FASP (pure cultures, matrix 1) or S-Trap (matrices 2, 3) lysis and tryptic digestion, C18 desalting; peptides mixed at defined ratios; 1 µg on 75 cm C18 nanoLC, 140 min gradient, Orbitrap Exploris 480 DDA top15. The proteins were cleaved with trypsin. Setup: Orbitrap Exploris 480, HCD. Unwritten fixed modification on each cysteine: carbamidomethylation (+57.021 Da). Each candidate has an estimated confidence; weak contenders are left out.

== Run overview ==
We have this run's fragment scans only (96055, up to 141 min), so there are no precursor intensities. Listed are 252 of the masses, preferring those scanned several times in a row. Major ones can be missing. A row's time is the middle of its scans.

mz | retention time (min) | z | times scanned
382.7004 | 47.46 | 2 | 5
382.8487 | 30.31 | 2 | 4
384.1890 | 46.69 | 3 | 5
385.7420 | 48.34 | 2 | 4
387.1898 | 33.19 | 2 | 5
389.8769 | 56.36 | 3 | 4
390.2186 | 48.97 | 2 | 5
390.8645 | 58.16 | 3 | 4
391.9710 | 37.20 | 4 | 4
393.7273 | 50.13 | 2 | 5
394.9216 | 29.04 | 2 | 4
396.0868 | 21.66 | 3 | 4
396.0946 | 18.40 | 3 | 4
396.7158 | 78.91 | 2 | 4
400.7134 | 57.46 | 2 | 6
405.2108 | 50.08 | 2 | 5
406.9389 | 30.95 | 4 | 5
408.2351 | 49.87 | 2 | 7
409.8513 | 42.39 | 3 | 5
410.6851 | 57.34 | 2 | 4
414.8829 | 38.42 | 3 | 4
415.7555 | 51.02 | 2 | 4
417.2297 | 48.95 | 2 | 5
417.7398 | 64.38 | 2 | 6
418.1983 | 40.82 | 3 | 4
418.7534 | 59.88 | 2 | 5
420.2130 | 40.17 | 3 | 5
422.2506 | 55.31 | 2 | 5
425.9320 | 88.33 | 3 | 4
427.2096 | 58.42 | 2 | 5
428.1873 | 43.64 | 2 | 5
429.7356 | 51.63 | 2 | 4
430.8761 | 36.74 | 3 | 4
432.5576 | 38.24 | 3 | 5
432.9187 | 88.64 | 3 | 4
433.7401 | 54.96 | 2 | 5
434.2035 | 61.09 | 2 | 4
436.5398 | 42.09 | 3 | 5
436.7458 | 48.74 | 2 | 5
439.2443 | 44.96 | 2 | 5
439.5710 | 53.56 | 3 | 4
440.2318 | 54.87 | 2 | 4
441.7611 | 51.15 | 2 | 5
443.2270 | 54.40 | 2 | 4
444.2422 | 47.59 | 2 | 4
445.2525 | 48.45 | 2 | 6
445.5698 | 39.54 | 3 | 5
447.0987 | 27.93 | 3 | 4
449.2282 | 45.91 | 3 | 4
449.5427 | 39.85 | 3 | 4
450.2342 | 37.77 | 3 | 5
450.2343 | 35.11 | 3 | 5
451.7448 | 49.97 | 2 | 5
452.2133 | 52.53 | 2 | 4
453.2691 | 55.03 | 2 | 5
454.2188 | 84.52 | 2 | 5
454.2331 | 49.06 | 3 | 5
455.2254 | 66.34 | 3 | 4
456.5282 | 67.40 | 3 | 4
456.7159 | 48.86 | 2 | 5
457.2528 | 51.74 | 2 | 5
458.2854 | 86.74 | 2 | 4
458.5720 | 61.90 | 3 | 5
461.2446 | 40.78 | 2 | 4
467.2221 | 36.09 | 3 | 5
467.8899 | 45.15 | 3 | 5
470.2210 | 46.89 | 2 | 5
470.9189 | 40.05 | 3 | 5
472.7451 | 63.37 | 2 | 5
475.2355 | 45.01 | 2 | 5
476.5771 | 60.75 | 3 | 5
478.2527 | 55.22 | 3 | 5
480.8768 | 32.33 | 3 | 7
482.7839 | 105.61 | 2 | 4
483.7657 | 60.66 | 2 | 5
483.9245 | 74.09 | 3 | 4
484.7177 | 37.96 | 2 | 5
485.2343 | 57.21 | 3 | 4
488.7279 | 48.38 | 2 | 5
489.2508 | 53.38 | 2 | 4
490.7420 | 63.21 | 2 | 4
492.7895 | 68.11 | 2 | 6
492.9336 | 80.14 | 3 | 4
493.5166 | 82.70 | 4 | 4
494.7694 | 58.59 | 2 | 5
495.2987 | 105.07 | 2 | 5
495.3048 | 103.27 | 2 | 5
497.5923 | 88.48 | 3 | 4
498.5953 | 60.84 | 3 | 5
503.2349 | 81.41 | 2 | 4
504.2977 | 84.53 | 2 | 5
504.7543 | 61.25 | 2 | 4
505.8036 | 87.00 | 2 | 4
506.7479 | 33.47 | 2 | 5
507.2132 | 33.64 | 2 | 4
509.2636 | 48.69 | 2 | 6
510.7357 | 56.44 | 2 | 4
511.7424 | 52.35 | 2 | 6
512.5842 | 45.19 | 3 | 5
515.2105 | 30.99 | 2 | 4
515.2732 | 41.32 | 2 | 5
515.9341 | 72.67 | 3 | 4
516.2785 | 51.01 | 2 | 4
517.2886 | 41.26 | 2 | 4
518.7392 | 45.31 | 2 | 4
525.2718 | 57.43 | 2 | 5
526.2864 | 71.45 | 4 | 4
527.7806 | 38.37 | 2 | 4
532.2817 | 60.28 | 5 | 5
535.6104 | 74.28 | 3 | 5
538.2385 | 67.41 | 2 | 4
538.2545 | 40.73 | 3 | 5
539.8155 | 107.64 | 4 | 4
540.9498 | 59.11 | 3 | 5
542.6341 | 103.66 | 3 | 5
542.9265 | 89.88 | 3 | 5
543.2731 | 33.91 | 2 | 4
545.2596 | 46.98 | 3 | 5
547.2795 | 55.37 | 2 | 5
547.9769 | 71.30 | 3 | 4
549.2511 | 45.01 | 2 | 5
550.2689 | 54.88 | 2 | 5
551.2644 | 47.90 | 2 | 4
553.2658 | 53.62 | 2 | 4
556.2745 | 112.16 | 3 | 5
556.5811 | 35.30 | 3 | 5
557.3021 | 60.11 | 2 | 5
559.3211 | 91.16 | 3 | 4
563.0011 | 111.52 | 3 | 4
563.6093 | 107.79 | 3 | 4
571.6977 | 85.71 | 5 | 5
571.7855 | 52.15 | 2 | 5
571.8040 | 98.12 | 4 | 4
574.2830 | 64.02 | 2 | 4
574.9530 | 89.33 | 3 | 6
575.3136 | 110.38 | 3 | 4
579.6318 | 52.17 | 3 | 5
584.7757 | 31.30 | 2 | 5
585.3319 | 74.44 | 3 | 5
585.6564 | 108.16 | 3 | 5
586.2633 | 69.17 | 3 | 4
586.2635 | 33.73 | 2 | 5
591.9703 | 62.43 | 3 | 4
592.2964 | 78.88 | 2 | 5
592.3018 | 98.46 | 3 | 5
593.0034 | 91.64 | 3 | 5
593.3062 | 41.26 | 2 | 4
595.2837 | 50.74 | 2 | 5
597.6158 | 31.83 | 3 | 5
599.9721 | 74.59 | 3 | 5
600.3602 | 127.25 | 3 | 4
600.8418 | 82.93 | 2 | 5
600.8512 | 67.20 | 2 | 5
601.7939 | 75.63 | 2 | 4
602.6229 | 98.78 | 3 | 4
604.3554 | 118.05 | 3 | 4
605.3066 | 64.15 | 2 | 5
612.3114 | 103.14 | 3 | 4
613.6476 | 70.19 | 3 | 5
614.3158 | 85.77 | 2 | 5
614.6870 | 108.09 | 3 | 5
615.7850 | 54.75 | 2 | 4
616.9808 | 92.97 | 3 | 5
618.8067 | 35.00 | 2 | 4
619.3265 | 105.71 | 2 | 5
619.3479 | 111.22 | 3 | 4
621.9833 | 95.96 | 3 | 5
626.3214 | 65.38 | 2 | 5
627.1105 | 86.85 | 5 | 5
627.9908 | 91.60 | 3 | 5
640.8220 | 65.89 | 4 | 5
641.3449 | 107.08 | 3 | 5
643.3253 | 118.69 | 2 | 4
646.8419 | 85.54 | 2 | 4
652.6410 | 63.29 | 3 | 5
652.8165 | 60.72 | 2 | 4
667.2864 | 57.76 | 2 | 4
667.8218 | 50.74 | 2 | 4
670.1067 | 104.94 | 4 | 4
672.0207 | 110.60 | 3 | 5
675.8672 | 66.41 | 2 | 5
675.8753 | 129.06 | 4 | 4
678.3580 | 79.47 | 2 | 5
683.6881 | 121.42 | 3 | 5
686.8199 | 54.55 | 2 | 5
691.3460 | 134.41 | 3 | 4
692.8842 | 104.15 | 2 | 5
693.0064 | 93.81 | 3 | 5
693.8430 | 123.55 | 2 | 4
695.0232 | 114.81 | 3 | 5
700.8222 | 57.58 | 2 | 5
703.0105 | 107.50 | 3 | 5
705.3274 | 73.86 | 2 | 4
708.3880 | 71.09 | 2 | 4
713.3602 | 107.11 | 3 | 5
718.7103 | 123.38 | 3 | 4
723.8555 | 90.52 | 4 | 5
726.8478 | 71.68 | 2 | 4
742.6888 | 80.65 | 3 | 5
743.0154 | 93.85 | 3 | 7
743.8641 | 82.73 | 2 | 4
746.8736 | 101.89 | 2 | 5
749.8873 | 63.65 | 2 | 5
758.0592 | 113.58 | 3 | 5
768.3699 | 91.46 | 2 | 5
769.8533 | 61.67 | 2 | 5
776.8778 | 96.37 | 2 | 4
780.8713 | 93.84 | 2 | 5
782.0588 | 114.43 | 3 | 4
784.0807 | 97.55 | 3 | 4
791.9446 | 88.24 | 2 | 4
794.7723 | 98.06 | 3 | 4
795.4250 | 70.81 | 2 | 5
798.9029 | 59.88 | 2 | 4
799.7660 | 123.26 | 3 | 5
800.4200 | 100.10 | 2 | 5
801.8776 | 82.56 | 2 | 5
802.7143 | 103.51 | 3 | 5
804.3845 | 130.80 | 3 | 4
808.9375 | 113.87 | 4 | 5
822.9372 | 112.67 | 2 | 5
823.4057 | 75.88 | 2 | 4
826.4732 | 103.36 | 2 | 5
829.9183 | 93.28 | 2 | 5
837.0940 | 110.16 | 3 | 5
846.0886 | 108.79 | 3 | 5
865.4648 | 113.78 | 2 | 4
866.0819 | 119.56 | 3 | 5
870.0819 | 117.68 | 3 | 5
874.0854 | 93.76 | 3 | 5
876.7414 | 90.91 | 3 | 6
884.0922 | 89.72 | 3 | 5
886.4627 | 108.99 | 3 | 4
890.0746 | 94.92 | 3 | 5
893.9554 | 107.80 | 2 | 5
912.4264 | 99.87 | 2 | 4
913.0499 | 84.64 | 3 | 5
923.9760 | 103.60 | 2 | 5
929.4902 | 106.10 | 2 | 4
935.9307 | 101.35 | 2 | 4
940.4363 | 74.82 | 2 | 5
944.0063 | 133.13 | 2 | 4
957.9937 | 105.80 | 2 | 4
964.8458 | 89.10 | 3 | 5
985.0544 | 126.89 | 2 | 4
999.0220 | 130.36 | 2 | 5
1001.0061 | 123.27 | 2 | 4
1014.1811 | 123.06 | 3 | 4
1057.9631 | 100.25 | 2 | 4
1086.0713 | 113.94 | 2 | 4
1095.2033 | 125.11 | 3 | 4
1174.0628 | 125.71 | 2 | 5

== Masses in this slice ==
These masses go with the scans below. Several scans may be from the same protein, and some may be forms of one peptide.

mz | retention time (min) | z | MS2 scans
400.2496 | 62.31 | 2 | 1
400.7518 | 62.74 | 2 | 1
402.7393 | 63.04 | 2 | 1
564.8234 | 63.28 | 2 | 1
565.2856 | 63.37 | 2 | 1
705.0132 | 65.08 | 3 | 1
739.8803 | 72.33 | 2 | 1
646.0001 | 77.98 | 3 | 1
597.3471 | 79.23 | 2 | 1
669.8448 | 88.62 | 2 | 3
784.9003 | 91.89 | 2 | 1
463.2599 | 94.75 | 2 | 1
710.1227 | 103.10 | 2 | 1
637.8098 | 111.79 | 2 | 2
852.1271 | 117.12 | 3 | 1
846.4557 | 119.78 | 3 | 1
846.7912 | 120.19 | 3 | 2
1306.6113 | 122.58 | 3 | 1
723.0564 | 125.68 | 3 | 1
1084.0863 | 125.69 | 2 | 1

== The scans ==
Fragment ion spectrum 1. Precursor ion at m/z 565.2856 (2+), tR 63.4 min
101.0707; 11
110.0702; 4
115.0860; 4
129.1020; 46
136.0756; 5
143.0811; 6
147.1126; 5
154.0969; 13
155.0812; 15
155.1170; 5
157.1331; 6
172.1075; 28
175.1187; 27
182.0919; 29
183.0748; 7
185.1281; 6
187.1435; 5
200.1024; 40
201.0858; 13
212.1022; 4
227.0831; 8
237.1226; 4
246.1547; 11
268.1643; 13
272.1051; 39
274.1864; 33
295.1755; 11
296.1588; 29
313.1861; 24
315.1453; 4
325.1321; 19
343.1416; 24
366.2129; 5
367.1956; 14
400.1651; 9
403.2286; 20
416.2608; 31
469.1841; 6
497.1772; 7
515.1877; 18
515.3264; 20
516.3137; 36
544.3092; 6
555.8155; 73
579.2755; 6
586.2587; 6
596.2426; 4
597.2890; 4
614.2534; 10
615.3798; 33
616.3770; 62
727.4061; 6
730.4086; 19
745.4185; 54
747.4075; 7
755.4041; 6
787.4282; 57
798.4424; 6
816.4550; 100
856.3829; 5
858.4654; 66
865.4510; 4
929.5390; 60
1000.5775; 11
Peak annotations: imm. Q 101.07, a2 155.08, y1 175.12, b2 183.07, y2 246.15, a3 268.16, b3 296.16, b4 367.20, b6-H2O 579.28, b6 597.29
Top hit: [-17.0265]-QAIAETVGMAR
Confidence: tentative, 45%

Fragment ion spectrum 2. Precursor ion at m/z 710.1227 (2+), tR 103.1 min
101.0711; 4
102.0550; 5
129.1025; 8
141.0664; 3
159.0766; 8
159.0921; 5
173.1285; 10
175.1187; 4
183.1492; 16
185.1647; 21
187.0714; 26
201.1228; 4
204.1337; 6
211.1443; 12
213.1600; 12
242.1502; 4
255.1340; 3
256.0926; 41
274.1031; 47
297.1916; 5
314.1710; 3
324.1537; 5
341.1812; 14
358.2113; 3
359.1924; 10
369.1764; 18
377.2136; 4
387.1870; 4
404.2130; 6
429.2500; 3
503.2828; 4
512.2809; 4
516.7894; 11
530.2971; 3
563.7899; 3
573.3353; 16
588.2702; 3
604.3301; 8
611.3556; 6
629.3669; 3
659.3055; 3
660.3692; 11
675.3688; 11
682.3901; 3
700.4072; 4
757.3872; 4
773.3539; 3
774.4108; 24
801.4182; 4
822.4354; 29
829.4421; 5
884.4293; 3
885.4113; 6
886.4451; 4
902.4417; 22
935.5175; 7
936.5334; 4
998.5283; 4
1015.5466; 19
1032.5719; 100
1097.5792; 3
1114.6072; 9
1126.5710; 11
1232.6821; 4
Peak annotations: none
Top hit: no peptide assigned
Some peaks fit a peptide that may have been co-isolated: GESLPIFATVAEGK, charge 2, m/z 709.88; its peaks: b2 187.07, y2 204.13, b3 274.10, b4 387.19, y4 404.21, y5 503.28, y6 604.33, y7 675.37, y8 822.44, y9 935.52, b10 1015.55, y10 1032.57, y12 1232.68

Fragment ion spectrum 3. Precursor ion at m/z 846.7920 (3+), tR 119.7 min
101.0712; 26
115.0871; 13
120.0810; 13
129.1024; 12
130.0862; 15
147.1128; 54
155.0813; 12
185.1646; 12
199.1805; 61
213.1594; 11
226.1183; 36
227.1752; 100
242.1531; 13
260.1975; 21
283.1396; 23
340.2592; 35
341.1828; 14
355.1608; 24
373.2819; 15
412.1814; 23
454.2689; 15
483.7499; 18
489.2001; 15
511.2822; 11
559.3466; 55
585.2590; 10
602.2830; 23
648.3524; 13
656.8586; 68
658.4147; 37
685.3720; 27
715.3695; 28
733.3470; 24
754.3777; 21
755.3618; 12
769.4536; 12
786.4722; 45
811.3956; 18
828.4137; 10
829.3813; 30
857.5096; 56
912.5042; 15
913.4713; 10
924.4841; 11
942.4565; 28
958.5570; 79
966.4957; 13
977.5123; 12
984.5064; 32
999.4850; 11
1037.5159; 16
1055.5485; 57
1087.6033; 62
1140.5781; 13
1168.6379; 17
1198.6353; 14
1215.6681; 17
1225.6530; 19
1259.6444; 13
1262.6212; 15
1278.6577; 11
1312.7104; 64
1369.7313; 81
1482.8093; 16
Peak annotations: imm. Q 101.07, y1-H2O 129.10, y1-NH3 130.09, y1 147.11, GP internal 155.08, a2 199.18, PQ internal 226.12, b2 227.18, y2 260.20, GPQ internal 283.14, b3 340.26, PTAA internal 341.18, PQE internal 355.16, y3 373.28, GPQE internal 412.18, PTAAL internal 454.27, IMDE internal 489.20, y5 559.35, y12-NH3++ 648.35, y12++ 656.86, y6 658.41, y13++ 685.37, b6 715.37, y7-NH3 769.45, y7 786.47, y8 857.51, b8 913.47, y9 958.56, b9-H2O 966.50, b9 984.51, b10 1055.55, y10 1087.60, b11 1168.64, y11-NH3 1198.64, y11 1215.67, b12 1225.65, y12 1312.71, y13 1369.73, y14 1482.81
Top hit: ILIMDEPTAALGPQETAQVGELIK at M+1
Confidence: confident, 99%

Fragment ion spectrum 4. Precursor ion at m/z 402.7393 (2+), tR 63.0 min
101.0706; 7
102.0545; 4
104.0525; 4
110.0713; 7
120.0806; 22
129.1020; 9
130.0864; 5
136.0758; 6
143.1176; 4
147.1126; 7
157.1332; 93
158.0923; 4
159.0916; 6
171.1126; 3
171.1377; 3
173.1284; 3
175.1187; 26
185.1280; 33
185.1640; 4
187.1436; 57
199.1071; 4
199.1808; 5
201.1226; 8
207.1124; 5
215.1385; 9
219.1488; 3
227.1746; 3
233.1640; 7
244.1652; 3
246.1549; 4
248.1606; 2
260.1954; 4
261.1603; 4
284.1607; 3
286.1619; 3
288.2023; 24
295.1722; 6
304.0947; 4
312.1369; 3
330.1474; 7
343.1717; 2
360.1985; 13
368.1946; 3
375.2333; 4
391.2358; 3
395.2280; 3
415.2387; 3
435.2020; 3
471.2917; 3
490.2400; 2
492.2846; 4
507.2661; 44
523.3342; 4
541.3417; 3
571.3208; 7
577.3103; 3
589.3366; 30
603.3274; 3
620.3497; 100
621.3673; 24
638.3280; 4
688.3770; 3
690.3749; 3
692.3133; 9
Peak annotations: imm. F 120.08, a2 157.13, y1-NH3 158.09, y1 175.12, b2 185.13, IL-CO internal 199.18, IL internal 227.17, LF-CO internal 233.16, y2 246.15, LF internal 261.16, y3-NH3 343.17, y3 360.20, y4-NH3 490.24, y4 507.27, y5-NH3 603.33, y5 620.35
Top hit: AILFNAR
Confidence: fairly confident, 90%

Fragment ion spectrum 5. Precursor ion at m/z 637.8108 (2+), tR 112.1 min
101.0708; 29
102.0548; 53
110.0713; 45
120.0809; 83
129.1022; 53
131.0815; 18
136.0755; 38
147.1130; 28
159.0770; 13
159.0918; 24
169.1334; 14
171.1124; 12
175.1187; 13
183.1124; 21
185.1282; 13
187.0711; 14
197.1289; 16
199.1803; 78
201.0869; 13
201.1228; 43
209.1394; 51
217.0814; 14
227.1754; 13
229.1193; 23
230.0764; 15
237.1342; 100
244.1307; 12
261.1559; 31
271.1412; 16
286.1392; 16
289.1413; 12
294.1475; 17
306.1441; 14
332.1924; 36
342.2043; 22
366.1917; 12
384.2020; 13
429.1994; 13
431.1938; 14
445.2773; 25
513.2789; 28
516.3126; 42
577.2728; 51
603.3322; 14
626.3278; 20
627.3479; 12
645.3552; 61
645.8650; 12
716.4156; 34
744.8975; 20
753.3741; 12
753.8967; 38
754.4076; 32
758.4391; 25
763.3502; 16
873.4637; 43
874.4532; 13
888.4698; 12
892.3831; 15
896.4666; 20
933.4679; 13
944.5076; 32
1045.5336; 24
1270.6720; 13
Peak annotations: y1-H2O 129.10, y1 147.11, b2 230.08, y2-H2O 244.13, y5 603.33, y6 716.42, y9 1045.53
Top hit: NDDDVLDLLDK
Confidence: fairly confident, 90%
Likely interfering peptide: HVFLEKPPGATLSEVADLEALANK, charge 4, m/z 638.10; its peaks: b2 237.13, y2 261.16, y3 332.19, b3 384.20, y4 445.28, y5 516.31, b5 626.33, y6 645.36, y7 758.44, y8 873.46

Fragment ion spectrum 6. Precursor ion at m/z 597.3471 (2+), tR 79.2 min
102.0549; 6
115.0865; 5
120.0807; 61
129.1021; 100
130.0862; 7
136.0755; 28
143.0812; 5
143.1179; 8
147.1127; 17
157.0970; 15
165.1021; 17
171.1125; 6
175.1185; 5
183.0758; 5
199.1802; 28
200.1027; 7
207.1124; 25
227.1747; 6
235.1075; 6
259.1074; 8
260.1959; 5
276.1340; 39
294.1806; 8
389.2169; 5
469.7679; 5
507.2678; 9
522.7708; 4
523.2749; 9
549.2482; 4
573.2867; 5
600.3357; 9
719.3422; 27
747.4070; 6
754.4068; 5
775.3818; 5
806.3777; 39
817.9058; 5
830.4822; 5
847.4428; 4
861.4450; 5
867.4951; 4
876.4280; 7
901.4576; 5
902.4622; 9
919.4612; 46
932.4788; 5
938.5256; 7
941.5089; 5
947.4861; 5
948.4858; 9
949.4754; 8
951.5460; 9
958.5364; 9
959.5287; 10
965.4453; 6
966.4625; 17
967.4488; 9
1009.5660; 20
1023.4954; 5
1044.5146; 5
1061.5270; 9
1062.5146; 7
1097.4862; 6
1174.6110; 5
Peak annotations: a2 115.09, y1-H2O 129.10, y1-NH3 130.09, imm. Y 136.08, b2 143.08, y1 147.11, y8 951.55
Top hit: AAVSYQIVLTK at M+1
Confidence: doubtful, 35%
Next best: LAAALHAQRSR, doubtful, 35%
Another sequence also explains some of the peaks.

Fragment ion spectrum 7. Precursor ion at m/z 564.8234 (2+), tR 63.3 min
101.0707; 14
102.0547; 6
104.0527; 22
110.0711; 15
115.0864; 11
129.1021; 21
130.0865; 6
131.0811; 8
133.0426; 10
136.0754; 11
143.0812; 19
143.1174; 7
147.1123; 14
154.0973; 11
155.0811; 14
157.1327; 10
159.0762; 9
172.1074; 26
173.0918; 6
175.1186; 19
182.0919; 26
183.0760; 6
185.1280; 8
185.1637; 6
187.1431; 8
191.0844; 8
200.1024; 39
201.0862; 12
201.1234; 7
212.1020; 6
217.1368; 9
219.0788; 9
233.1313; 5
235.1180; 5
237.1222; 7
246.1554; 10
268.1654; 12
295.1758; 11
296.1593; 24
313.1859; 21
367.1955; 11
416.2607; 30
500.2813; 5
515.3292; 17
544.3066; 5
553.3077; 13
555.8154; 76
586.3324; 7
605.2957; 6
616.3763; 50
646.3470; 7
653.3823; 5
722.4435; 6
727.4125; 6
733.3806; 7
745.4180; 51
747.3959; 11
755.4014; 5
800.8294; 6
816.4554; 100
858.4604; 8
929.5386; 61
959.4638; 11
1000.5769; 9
Peak annotations: a1 101.07, imm. E 102.05, AI-CO internal 157.13, a2 172.11, AE-CO internal 173.09, y1 175.12, b2-H2O 182.09, b2-NH3 183.08, AI internal 185.13, b2 200.10, AE internal 201.09, TV internal 201.12, y2 246.16, b3-H2O 295.18, b3-NH3 296.16, b3 313.19, b4-NH3 367.20, y4 416.26, y5 515.33, parent-H2O++ 555.82, y6 616.38, y7-H2O 727.41, y7 745.42, y8 816.46, y9 929.54, y10 1000.58
Top hit: QAIAETVGIAR
Confidence: confident, 99%

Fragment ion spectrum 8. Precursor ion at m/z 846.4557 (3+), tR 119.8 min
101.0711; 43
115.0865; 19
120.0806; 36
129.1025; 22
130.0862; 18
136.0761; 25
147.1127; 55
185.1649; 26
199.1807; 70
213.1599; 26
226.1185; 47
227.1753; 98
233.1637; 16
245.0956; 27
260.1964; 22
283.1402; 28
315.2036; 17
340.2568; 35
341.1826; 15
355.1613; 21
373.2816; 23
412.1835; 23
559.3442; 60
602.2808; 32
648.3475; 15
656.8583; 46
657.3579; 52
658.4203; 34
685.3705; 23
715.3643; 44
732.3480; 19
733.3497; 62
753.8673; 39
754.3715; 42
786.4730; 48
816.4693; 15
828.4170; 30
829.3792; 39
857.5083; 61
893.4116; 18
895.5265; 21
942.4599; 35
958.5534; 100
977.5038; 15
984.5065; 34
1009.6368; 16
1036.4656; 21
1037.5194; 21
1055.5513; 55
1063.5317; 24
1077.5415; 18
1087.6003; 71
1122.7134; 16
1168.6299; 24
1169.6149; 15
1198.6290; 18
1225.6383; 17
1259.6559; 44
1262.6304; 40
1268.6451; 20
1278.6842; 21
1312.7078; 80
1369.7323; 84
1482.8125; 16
Peak annotations: imm. Q 101.07, y1-H2O 129.10, y1-NH3 130.09, y1 147.11, a2 199.18, PQ internal 226.12, b2 227.18, y2 260.20, GPQ internal 283.14, b3 340.26, PTAA internal 341.18, PQE internal 355.16, y3 373.28, GPQE internal 412.18, y5 559.34, y12-NH3++ 648.35, y12++ 656.86, y12++ M+1 657.36, y6 658.42, y13++ 685.37, b6 715.36, y7 786.47, y8 857.51, y9 958.55, b9 984.51, b10 1055.55, y10 1087.60, b11 1168.63, y11-NH3 1198.63, b12 1225.64, y12 1312.71, y13 1369.73, y14 1482.81
Top hit: ILIMDEPTAALGPQETAQVGELIK
Confidence: confident, 99%

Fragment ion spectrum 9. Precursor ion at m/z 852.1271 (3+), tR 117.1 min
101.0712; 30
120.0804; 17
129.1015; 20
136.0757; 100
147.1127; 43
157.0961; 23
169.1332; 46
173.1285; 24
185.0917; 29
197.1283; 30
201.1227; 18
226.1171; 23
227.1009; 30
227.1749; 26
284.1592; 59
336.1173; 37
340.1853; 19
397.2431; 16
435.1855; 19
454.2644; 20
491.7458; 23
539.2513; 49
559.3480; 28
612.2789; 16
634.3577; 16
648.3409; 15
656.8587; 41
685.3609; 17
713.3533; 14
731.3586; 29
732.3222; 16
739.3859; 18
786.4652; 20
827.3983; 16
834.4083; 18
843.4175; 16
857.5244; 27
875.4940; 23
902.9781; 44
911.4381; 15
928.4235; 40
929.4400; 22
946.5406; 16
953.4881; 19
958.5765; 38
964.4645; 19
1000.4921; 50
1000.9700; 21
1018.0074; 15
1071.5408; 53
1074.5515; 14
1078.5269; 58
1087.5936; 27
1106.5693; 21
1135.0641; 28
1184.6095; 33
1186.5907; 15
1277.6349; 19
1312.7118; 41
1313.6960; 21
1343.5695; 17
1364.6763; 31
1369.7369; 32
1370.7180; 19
Peak annotations: imm. Q 101.07, y1-H2O 129.10, y1 147.11, b2 227.17, PTAAL internal 454.26, y5 559.35, y12-NH3++ 648.34, y12++ 656.86, y13++ 685.36, b6-H2O 713.35, b6 731.36, y7 786.47, y8 857.52, y18-H2O++ 902.98, b8-H2O 911.44, b9 1000.49, b10 1071.54, y10 1087.59, b11 1184.61, y12 1312.71, y13 1369.74
Top hit: ILIM[+15.9949]DEPTAALGPQETAQVGELIK at M+1
Confidence: fairly confident, 90%

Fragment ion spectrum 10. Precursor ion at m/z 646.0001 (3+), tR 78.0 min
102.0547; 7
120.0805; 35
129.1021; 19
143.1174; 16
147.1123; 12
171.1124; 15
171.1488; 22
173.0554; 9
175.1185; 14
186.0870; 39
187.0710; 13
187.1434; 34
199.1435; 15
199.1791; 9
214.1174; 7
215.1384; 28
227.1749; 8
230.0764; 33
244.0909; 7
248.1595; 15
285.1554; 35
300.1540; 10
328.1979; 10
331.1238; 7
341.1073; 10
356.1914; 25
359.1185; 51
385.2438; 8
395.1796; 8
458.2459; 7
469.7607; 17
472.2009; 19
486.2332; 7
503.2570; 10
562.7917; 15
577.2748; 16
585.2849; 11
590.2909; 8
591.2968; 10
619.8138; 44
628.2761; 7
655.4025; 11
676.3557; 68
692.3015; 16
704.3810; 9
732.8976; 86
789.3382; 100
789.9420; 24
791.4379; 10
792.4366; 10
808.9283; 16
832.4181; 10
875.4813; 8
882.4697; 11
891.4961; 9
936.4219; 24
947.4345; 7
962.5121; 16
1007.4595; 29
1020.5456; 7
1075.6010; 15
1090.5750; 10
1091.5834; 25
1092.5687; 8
Peak annotations: imm. E 102.05, b2 173.06, y1 175.12, b3 230.08, GGE internal 244.09, ING internal 285.16, GEI internal 300.15, a4 331.12, b4-H2O 341.11, b4 359.12, y8++ 469.76, b5 472.20, y10++ 562.79, b6 585.28, y11++ 619.81, y5 655.40, y12++ 676.36, y13++ 732.90, y16++ 882.47
Top hit: DGGEILINGEPADIRNPR
Confidence: confident, 99%

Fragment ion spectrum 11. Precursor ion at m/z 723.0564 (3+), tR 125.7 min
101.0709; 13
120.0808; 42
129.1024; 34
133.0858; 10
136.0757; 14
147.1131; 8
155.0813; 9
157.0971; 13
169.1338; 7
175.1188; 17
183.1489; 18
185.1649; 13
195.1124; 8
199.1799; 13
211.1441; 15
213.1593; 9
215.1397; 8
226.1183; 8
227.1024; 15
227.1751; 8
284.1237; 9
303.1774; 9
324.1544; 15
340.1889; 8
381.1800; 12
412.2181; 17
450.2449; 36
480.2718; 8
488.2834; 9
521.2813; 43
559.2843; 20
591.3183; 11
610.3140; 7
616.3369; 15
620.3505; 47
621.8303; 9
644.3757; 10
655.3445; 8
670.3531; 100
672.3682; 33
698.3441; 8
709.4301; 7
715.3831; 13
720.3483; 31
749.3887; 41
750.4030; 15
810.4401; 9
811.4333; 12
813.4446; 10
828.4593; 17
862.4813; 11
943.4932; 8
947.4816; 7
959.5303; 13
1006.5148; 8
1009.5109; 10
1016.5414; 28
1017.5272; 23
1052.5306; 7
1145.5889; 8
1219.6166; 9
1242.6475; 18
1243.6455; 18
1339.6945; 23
Peak annotations: imm. F 120.08, a2 129.10, GP internal 155.08, b2 157.10, y1 175.12, LP-CO internal 183.15, PP internal 195.11, LP internal 211.14, PE internal 227.10, PEG internal 284.12, y3 303.18, PPE internal 324.15, PLE internal 340.19, PSLN internal 412.22, y4 450.24, y9++ 480.27, LNFL internal 488.28, y5 521.28, PSLNF internal 559.28, y6 620.35, y12++ 621.83, y13++ 670.35, PSLNFL internal 672.37, b7-NH3 698.34, b7 715.38, y7 749.39, b8-H2O 810.44, b8-NH3 811.43, b8 828.46, y8 862.48, y9 959.53, y10 1016.54, y11 1145.59, y12 1242.65, y12 M+1 1243.65, y13 1339.69
Top hit: GVPSLNFLPPEGPLEVAFAGR
Confidence: confident, 99%

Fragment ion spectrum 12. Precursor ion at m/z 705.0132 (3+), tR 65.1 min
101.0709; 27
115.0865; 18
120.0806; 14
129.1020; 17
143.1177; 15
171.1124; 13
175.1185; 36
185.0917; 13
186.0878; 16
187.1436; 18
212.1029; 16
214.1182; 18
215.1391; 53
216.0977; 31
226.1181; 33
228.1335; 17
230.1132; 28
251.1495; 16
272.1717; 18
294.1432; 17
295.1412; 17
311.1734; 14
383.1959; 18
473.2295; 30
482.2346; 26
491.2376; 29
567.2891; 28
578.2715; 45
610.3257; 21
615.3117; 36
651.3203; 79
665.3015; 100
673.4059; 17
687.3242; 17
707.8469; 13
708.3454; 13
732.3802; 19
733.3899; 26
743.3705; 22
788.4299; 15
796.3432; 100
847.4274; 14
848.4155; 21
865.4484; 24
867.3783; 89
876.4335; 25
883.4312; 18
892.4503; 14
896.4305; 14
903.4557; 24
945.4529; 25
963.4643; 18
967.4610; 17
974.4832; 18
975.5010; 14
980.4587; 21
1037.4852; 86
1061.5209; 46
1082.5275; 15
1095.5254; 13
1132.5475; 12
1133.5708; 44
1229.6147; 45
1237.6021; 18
Peak annotations: imm. Q 101.07, IG-CO internal 143.12, IG internal 171.11, y1 175.12, TN internal 216.10, QP internal 226.12, b2 251.15, b9-H2O++ 473.23, b9++ 482.23, y4 491.24, b11++ 567.29, y5 578.27, b12-NH3++ 615.31, b6 651.32, y6 665.30, y7 796.34, y8 867.38, b8 876.43, b9-H2O 945.45, b9 963.46, y9 980.46, y10 1037.49, y11-H2O 1132.55, b11 1133.57, b12-NH3 1229.61, y12 1237.60
Top hit: IHGTNQPQSIGLAMSSGCVR
Confidence: confident, 99%

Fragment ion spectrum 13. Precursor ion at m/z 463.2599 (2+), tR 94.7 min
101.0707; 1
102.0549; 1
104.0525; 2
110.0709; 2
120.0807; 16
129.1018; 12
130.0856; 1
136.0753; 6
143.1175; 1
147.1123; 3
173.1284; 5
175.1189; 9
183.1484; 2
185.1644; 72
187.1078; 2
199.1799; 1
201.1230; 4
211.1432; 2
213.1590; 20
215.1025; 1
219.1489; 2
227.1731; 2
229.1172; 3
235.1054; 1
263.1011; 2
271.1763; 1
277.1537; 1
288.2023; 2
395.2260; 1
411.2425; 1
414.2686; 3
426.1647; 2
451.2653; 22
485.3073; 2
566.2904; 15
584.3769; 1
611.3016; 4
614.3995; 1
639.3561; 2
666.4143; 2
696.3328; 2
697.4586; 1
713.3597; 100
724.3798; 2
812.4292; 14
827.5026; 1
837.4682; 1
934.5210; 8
Peak annotations: imm. F 120.08, imm. Y 136.08, y1 175.12, a2 185.16, b2 213.16, FD-CO internal 235.11, FD internal 263.10, y2-NH3 271.18, YL internal 277.15, y2 288.20, FDY internal 426.16, y3 451.27, y4 566.29, y5-NH3 696.33, y5 713.36, y6 812.43
Top hit: LVFDYLR
Confidence: confident, 99%
Likely interfering peptide: VDLKPLISETFK, charge 3, m/z 463.94; its peaks: y1 147.11, b2 215.10, y3 395.23, y5 611.30, b6 666.41, y7 837.47, y8 934.52

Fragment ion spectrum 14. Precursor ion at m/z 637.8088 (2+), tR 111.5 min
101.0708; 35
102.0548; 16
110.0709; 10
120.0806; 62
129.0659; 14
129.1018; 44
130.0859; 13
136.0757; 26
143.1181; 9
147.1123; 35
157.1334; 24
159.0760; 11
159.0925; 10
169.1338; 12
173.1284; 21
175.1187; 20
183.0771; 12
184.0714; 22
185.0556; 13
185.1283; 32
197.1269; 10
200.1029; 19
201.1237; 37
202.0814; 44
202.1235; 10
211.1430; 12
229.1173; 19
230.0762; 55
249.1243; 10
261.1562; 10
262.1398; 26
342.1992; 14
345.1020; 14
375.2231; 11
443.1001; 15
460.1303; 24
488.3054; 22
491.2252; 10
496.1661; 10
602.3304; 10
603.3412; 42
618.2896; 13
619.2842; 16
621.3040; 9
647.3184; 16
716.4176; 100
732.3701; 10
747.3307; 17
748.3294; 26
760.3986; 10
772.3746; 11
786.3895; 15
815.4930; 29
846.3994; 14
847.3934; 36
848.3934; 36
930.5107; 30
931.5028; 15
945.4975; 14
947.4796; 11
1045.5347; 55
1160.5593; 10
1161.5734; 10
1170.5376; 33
Same precursor as scan 5. Recurring here: that scan's b2, y1, y5, y6 and y9.
Peak annotations: y1-H2O 129.10, y1-NH3 130.09, y1 147.11, a2 202.08, b2 230.08, y2 262.14, LDL internal 342.20, b3 345.10, y3 375.22, b4-NH3 443.10, b4 460.13, y4 488.31, y5 603.34, y6 716.42, y7 815.49, y8 930.51, y9 1045.53, y10 1160.56
Top hit: NDDDVLDLLDK
Confidence: confident, 99%

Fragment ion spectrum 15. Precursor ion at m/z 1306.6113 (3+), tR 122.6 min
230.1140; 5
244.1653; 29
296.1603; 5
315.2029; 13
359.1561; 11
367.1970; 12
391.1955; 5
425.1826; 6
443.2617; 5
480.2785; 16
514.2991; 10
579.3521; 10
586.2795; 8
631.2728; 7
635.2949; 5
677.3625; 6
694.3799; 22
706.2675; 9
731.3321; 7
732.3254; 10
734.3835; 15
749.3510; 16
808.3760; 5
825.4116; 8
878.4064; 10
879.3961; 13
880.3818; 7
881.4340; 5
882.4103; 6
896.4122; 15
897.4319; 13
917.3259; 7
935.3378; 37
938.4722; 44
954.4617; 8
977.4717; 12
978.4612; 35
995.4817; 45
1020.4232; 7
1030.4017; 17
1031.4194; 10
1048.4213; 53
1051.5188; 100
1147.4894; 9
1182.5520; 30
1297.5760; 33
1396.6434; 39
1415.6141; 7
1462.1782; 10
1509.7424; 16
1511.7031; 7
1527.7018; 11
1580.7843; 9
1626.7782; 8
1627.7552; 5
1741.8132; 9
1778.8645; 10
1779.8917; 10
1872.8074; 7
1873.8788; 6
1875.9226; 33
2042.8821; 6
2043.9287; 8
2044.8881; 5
Peak annotations: b2 230.11, y2 244.17, PPT internal 296.16, y3 315.20, b3 359.16, PPTA internal 367.20, LNY internal 391.20, NYF internal 425.18, y4 443.26, PPTAI internal 480.28, y5 514.30, PPTAIV internal 579.35, b5 586.28, y6 677.36, b6-H2O 731.33, b6-NH3 732.33, y7 734.38, b6 749.35, b7-H2O 878.41, b7-NH3 879.40, y17-NH3++ 881.43, b7 896.41, y8 897.43, y18++ 938.47, y9 954.46, b8-H2O 977.47, b8-NH3 978.46, b8 995.48, y10 1051.52, y11 1182.55, y12 1297.58, y13 1396.64, y29++ 1462.18, y14 1509.74, y30++ 1511.70, y15 1580.78, y17 1778.86, y18 1875.92, b19 2042.88
Top hit: TQELNYFVPDGYSGEGGDLPPTAIVDMPGYGYAQAPK
Confidence: confident, 99%

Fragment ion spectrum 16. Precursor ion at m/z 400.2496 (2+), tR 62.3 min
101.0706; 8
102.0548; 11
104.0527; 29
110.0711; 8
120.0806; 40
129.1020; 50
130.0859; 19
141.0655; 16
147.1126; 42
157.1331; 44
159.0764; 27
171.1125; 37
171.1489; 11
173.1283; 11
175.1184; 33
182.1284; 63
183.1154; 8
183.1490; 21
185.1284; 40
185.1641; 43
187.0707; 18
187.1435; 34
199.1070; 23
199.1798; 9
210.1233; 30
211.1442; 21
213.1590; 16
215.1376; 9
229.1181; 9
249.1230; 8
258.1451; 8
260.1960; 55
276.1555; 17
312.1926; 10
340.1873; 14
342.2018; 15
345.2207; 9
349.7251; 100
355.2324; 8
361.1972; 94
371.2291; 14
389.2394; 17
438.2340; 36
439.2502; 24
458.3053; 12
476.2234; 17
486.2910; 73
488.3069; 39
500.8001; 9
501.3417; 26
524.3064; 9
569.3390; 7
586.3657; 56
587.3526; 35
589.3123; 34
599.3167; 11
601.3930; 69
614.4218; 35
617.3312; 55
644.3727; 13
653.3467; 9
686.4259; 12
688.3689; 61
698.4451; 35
Peak annotations: imm. E 102.05, y1-H2O 129.10, y1-NH3 130.09, y1 147.11, a2 171.11, b2 199.11, y2 260.20, b3 312.19, LVE internal 342.20, y6++ 349.73, y3-H2O 371.23, y3 389.24, y4 488.31, y5 601.39, y6 698.45
Top hit: TPLVELK
Confidence: tentative, 50%
Next best: TPIVELK, tentative, 50%
Leucine and isoleucine cannot be told apart here.

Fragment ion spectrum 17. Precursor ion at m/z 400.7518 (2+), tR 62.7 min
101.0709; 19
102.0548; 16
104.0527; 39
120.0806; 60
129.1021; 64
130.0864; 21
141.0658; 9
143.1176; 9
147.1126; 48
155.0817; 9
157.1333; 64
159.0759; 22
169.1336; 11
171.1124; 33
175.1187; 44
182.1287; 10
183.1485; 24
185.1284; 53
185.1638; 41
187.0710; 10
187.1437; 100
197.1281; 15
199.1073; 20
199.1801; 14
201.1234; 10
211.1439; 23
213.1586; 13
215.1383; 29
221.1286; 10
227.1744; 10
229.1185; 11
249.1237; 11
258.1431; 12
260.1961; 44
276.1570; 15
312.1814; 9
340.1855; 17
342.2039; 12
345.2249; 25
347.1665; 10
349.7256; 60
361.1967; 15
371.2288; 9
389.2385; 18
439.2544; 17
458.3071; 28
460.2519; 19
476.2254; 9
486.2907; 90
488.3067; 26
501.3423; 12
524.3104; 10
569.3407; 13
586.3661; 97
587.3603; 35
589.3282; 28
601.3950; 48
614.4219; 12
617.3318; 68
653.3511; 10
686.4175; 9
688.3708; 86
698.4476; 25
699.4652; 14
Peak annotations: imm. E 102.05, y1-H2O 129.10, y1-NH3 130.09, y1 147.11, a2 171.11, b2 199.11, y2 260.20, y6++ 349.73, y3-H2O 371.23, y3 389.24, y4 488.31, y5 601.40, y6 698.45
Top hit: TPLVELK at M+1
Confidence: tentative, 50%
Next best: TPIVELK at M+1, tentative, 50%
Leucine and isoleucine cannot be told apart here.

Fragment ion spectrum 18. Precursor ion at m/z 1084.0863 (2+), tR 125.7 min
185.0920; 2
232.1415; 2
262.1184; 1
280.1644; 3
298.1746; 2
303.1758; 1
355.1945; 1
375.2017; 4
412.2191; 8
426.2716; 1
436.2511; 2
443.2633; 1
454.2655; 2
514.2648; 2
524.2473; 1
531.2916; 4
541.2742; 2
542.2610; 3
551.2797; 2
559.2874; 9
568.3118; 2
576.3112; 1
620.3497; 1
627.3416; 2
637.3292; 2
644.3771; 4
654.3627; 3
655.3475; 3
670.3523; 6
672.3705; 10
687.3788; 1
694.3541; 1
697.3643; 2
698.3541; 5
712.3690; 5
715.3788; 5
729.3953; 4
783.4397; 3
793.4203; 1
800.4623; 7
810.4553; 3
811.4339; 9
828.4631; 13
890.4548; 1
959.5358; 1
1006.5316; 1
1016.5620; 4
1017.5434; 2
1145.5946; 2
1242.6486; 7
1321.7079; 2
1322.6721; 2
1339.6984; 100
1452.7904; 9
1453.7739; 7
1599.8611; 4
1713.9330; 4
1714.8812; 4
The same neutral mass as scan 11, at another charge and at about the same time. The peaks in common include that scan's y3, y6, y9, y10, y11, y12, y13 and y13++.
Peak annotations: PS internal 185.09, y2 232.14, NF internal 262.12, PSL-H2O internal 280.16, PSL internal 298.17, y3 303.18, LNF internal 375.20, PSLN internal 412.22, a5 426.27, b5-H2O 436.25, b5 454.27, b6-NH3 551.28, PSLNF internal 559.29, b6 568.31, y6 620.35, y13++ 670.35, PSLNFL internal 672.37, a7 687.38, b7-H2O 697.36, b7-NH3 698.35, b7 715.38, a8 800.46, b8-H2O 810.46, b8-NH3 811.43, b8 828.46, y9 959.54, y10 1016.56, y11 1145.59, y12 1242.65, y13-H2O 1321.71, y13-NH3 1322.67, y13 1339.70, y14 1452.79, y15 1599.86
Top hit: GVPSLNFLPPEGPLEVAFAGR
Confidence: confident, 99%

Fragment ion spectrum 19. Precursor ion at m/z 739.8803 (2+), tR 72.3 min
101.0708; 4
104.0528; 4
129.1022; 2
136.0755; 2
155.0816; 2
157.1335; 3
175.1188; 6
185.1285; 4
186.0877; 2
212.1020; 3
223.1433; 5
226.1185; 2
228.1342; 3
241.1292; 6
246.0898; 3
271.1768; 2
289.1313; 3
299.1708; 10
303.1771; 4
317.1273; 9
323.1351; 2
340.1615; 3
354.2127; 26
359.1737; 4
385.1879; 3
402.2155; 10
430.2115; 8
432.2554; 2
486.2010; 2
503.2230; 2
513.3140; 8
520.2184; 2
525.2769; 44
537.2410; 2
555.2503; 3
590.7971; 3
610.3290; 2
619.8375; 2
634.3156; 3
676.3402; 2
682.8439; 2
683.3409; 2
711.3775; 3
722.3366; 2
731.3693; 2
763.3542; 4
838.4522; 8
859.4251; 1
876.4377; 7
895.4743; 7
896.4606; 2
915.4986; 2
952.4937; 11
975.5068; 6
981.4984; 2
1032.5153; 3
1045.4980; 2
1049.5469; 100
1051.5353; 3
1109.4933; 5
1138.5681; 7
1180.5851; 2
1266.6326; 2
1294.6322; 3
Peak annotations: imm. M 104.05, PG internal 155.08, a2 157.13, y1 175.12, b2 185.13, AGG internal 186.09, GGM internal 246.09, a4 271.18, b4 299.17, y3 303.18, AGGM internal 317.13, a5 402.22, b5 430.21, y5 513.31, y11++ 525.28, PGGPNN internal 537.24, y12++ 590.80, y6-NH3 610.33, y15++ 683.34, parent-NH3++ 731.37, y8 838.45, y9 895.47, y10 952.49, y11-NH3 1032.52, y11 1049.55, y12 1180.59, y14 1294.63
Top hit: LAGGMPGGPNNPLGAR
Confidence: confident, 99%
Likely interfering peptide: NPQYVLESDGSLR, charge 2, m/z 739.37; its peaks: b2 212.10, b3 340.16, y4 432.26, b4 503.22, y6 634.32, y7 763.35, y8 876.44, y9 975.51, y10 1138.57, y11 1266.63

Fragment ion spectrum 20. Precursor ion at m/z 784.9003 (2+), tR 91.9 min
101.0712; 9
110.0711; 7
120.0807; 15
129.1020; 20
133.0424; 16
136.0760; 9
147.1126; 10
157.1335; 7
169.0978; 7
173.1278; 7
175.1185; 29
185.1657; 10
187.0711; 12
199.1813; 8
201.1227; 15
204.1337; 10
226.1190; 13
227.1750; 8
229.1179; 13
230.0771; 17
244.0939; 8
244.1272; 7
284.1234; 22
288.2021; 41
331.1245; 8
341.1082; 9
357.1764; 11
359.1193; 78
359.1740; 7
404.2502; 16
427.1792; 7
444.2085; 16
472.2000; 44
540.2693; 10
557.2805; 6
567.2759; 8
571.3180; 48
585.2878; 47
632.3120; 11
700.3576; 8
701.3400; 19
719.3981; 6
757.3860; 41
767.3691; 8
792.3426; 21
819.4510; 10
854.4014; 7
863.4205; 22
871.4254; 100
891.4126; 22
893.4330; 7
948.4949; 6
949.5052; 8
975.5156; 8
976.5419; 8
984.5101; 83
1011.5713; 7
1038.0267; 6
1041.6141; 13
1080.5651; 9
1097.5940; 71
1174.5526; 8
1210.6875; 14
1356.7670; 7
Relative to scan 10, this peptide measures about 367.19 Da lighter. The peaks in common include scan 10's b3, b4, b5, b6 and y1. Moved by the same mass: that scan's y5 to 288.20 (y2 here).
Peak annotations: PA internal 169.10, y1 175.12, GE internal 187.07, IL-CO internal 199.18, DI-CO internal 201.12, IL internal 227.18, DI internal 229.12, b3 230.08, GGE internal 244.09, GEP internal 284.12, y2 288.20, a4 331.12, b4-H2O 341.11, GGEI internal 357.18, b4 359.12, a5 444.21, b5 472.20, b6-H2O 567.28, y5 571.32, b6 585.29, y6 700.36, y7 757.39, y8-NH3 854.40, y8 871.43, y9 984.51, y10-NH3 1080.57, y10 1097.59, y11 1210.69
Top hit: DGGEILINGEPADIR
Confidence: confident, 99%

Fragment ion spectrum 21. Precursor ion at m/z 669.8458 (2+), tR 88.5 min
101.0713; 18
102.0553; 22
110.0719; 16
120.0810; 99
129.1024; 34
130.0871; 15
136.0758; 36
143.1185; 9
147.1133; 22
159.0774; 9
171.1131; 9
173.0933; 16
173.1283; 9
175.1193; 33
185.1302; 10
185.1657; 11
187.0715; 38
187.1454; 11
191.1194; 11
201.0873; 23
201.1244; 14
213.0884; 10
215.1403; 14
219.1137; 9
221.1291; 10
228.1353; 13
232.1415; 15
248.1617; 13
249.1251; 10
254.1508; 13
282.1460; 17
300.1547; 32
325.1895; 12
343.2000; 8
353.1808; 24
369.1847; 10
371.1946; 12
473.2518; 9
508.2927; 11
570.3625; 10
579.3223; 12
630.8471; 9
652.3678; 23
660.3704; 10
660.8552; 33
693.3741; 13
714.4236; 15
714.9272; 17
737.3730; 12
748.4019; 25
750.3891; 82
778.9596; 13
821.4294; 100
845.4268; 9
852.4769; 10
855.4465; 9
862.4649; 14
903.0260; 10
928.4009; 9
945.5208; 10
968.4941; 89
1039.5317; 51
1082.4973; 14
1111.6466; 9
Peak annotations: a1 102.06, imm. F 120.08, imm. Y 136.08, GL-CO internal 143.12, a2 159.08, GL internal 171.11, y1 175.12, LA internal 185.13, b2 187.07, AF-CO internal 191.12, AF internal 219.11, y2 232.14, b3-H2O 282.15, b3 300.15, a4 343.20, b4-H2O 353.18, b4 371.19, y4 508.29, y5 579.32, y6 693.37, y7 750.39, y8 821.43, y9 968.49, y10 1039.53
Top hit: EGLAFAGNAYIGR
Confidence: confident, 99%

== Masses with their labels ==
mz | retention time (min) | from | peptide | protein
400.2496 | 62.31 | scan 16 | TPLVELK (I or L uncertain) | Component of ABC transporter (Q1MD62)
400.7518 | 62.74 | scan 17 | TPLVELK at M+1 (I or L uncertain) | Component of ABC transporter (Q1MD62)
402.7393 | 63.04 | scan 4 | AILFNAR | Component of ABC transporter (Q1MD62)
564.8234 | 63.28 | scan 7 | QAIAETVGIAR | engB
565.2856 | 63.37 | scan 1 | [-17.0265]-QAIAETVGMAR (only a guess) | a variant or close relative of engB, if the peptide is right
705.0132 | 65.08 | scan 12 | IHGTNQPQSIGLAMSSGCVR | L,D-TPase catalytic domain-containing protein (Q1MJA7)
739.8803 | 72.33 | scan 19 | LAGGMPGGPNNPLGAR | L,D-TPase catalytic domain-containing protein (Q1MJA7)
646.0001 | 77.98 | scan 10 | DGGEILINGEPADIRNPR | Component of ABC transporter (Q1MD62)
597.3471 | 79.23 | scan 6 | AAVSYQIVLTK at M+1 (only a guess) | engB, if the peptide is right
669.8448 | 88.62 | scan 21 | EGLAFAGNAYIGR | L,D-TPase catalytic domain-containing protein (Q1MJA7)
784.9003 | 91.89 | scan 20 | DGGEILINGEPADIR | Component of ABC transporter (Q1MD62)
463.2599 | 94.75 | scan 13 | LVFDYLR | engB
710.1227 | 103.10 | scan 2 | not assigned | -
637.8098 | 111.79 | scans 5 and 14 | NDDDVLDLLDK | engB
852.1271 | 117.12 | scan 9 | ILIM[+15.9949]DEPTAALGPQETAQVGELIK at M+1 | Component of ABC transporter (Q1MD62)
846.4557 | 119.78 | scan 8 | ILIMDEPTAALGPQETAQVGELIK | Component of ABC transporter (Q1MD62)
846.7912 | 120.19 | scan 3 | ILIMDEPTAALGPQETAQVGELIK at M+1 | Component of ABC transporter (Q1MD62)
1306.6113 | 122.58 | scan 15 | TQELNYFVPDGYSGEGGDLPPTAIVDMPGYGYAQAPK | engB
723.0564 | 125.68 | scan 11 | GVPSLNFLPPEGPLEVAFAGR | engB
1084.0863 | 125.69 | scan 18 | GVPSLNFLPPEGPLEVAFAGR | engB

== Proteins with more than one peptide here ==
- Scans 3, 4, 8, 9, 10, 16, 17 and 20: 5 peptides of Component of ABC transporter (RL3626, Q1MD62, Rhizobium johnstonii). These scans cover residues 6-12, 61-78 and 160-190 of its 260 residues.
- Scans 5, 7, 11, 13, 14, 15 and 18: 5 peptides of Probable GTP-binding protein EngB (engB, Q1MM59, Rhizobium johnstonii). These scans cover residues 18-38, 66-102, 111-117, 138-148 and 205-215 of its 217 residues. Scans 1 and 6 may belong here too.
- Scans 12, 19 and 21: 3 peptides of L,D-TPase catalytic domain-containing protein (RL1458, Q1MJA7, Rhizobium johnstonii). These scans cover residues 96-108, 131-146 and 161-180 of its 204 residues.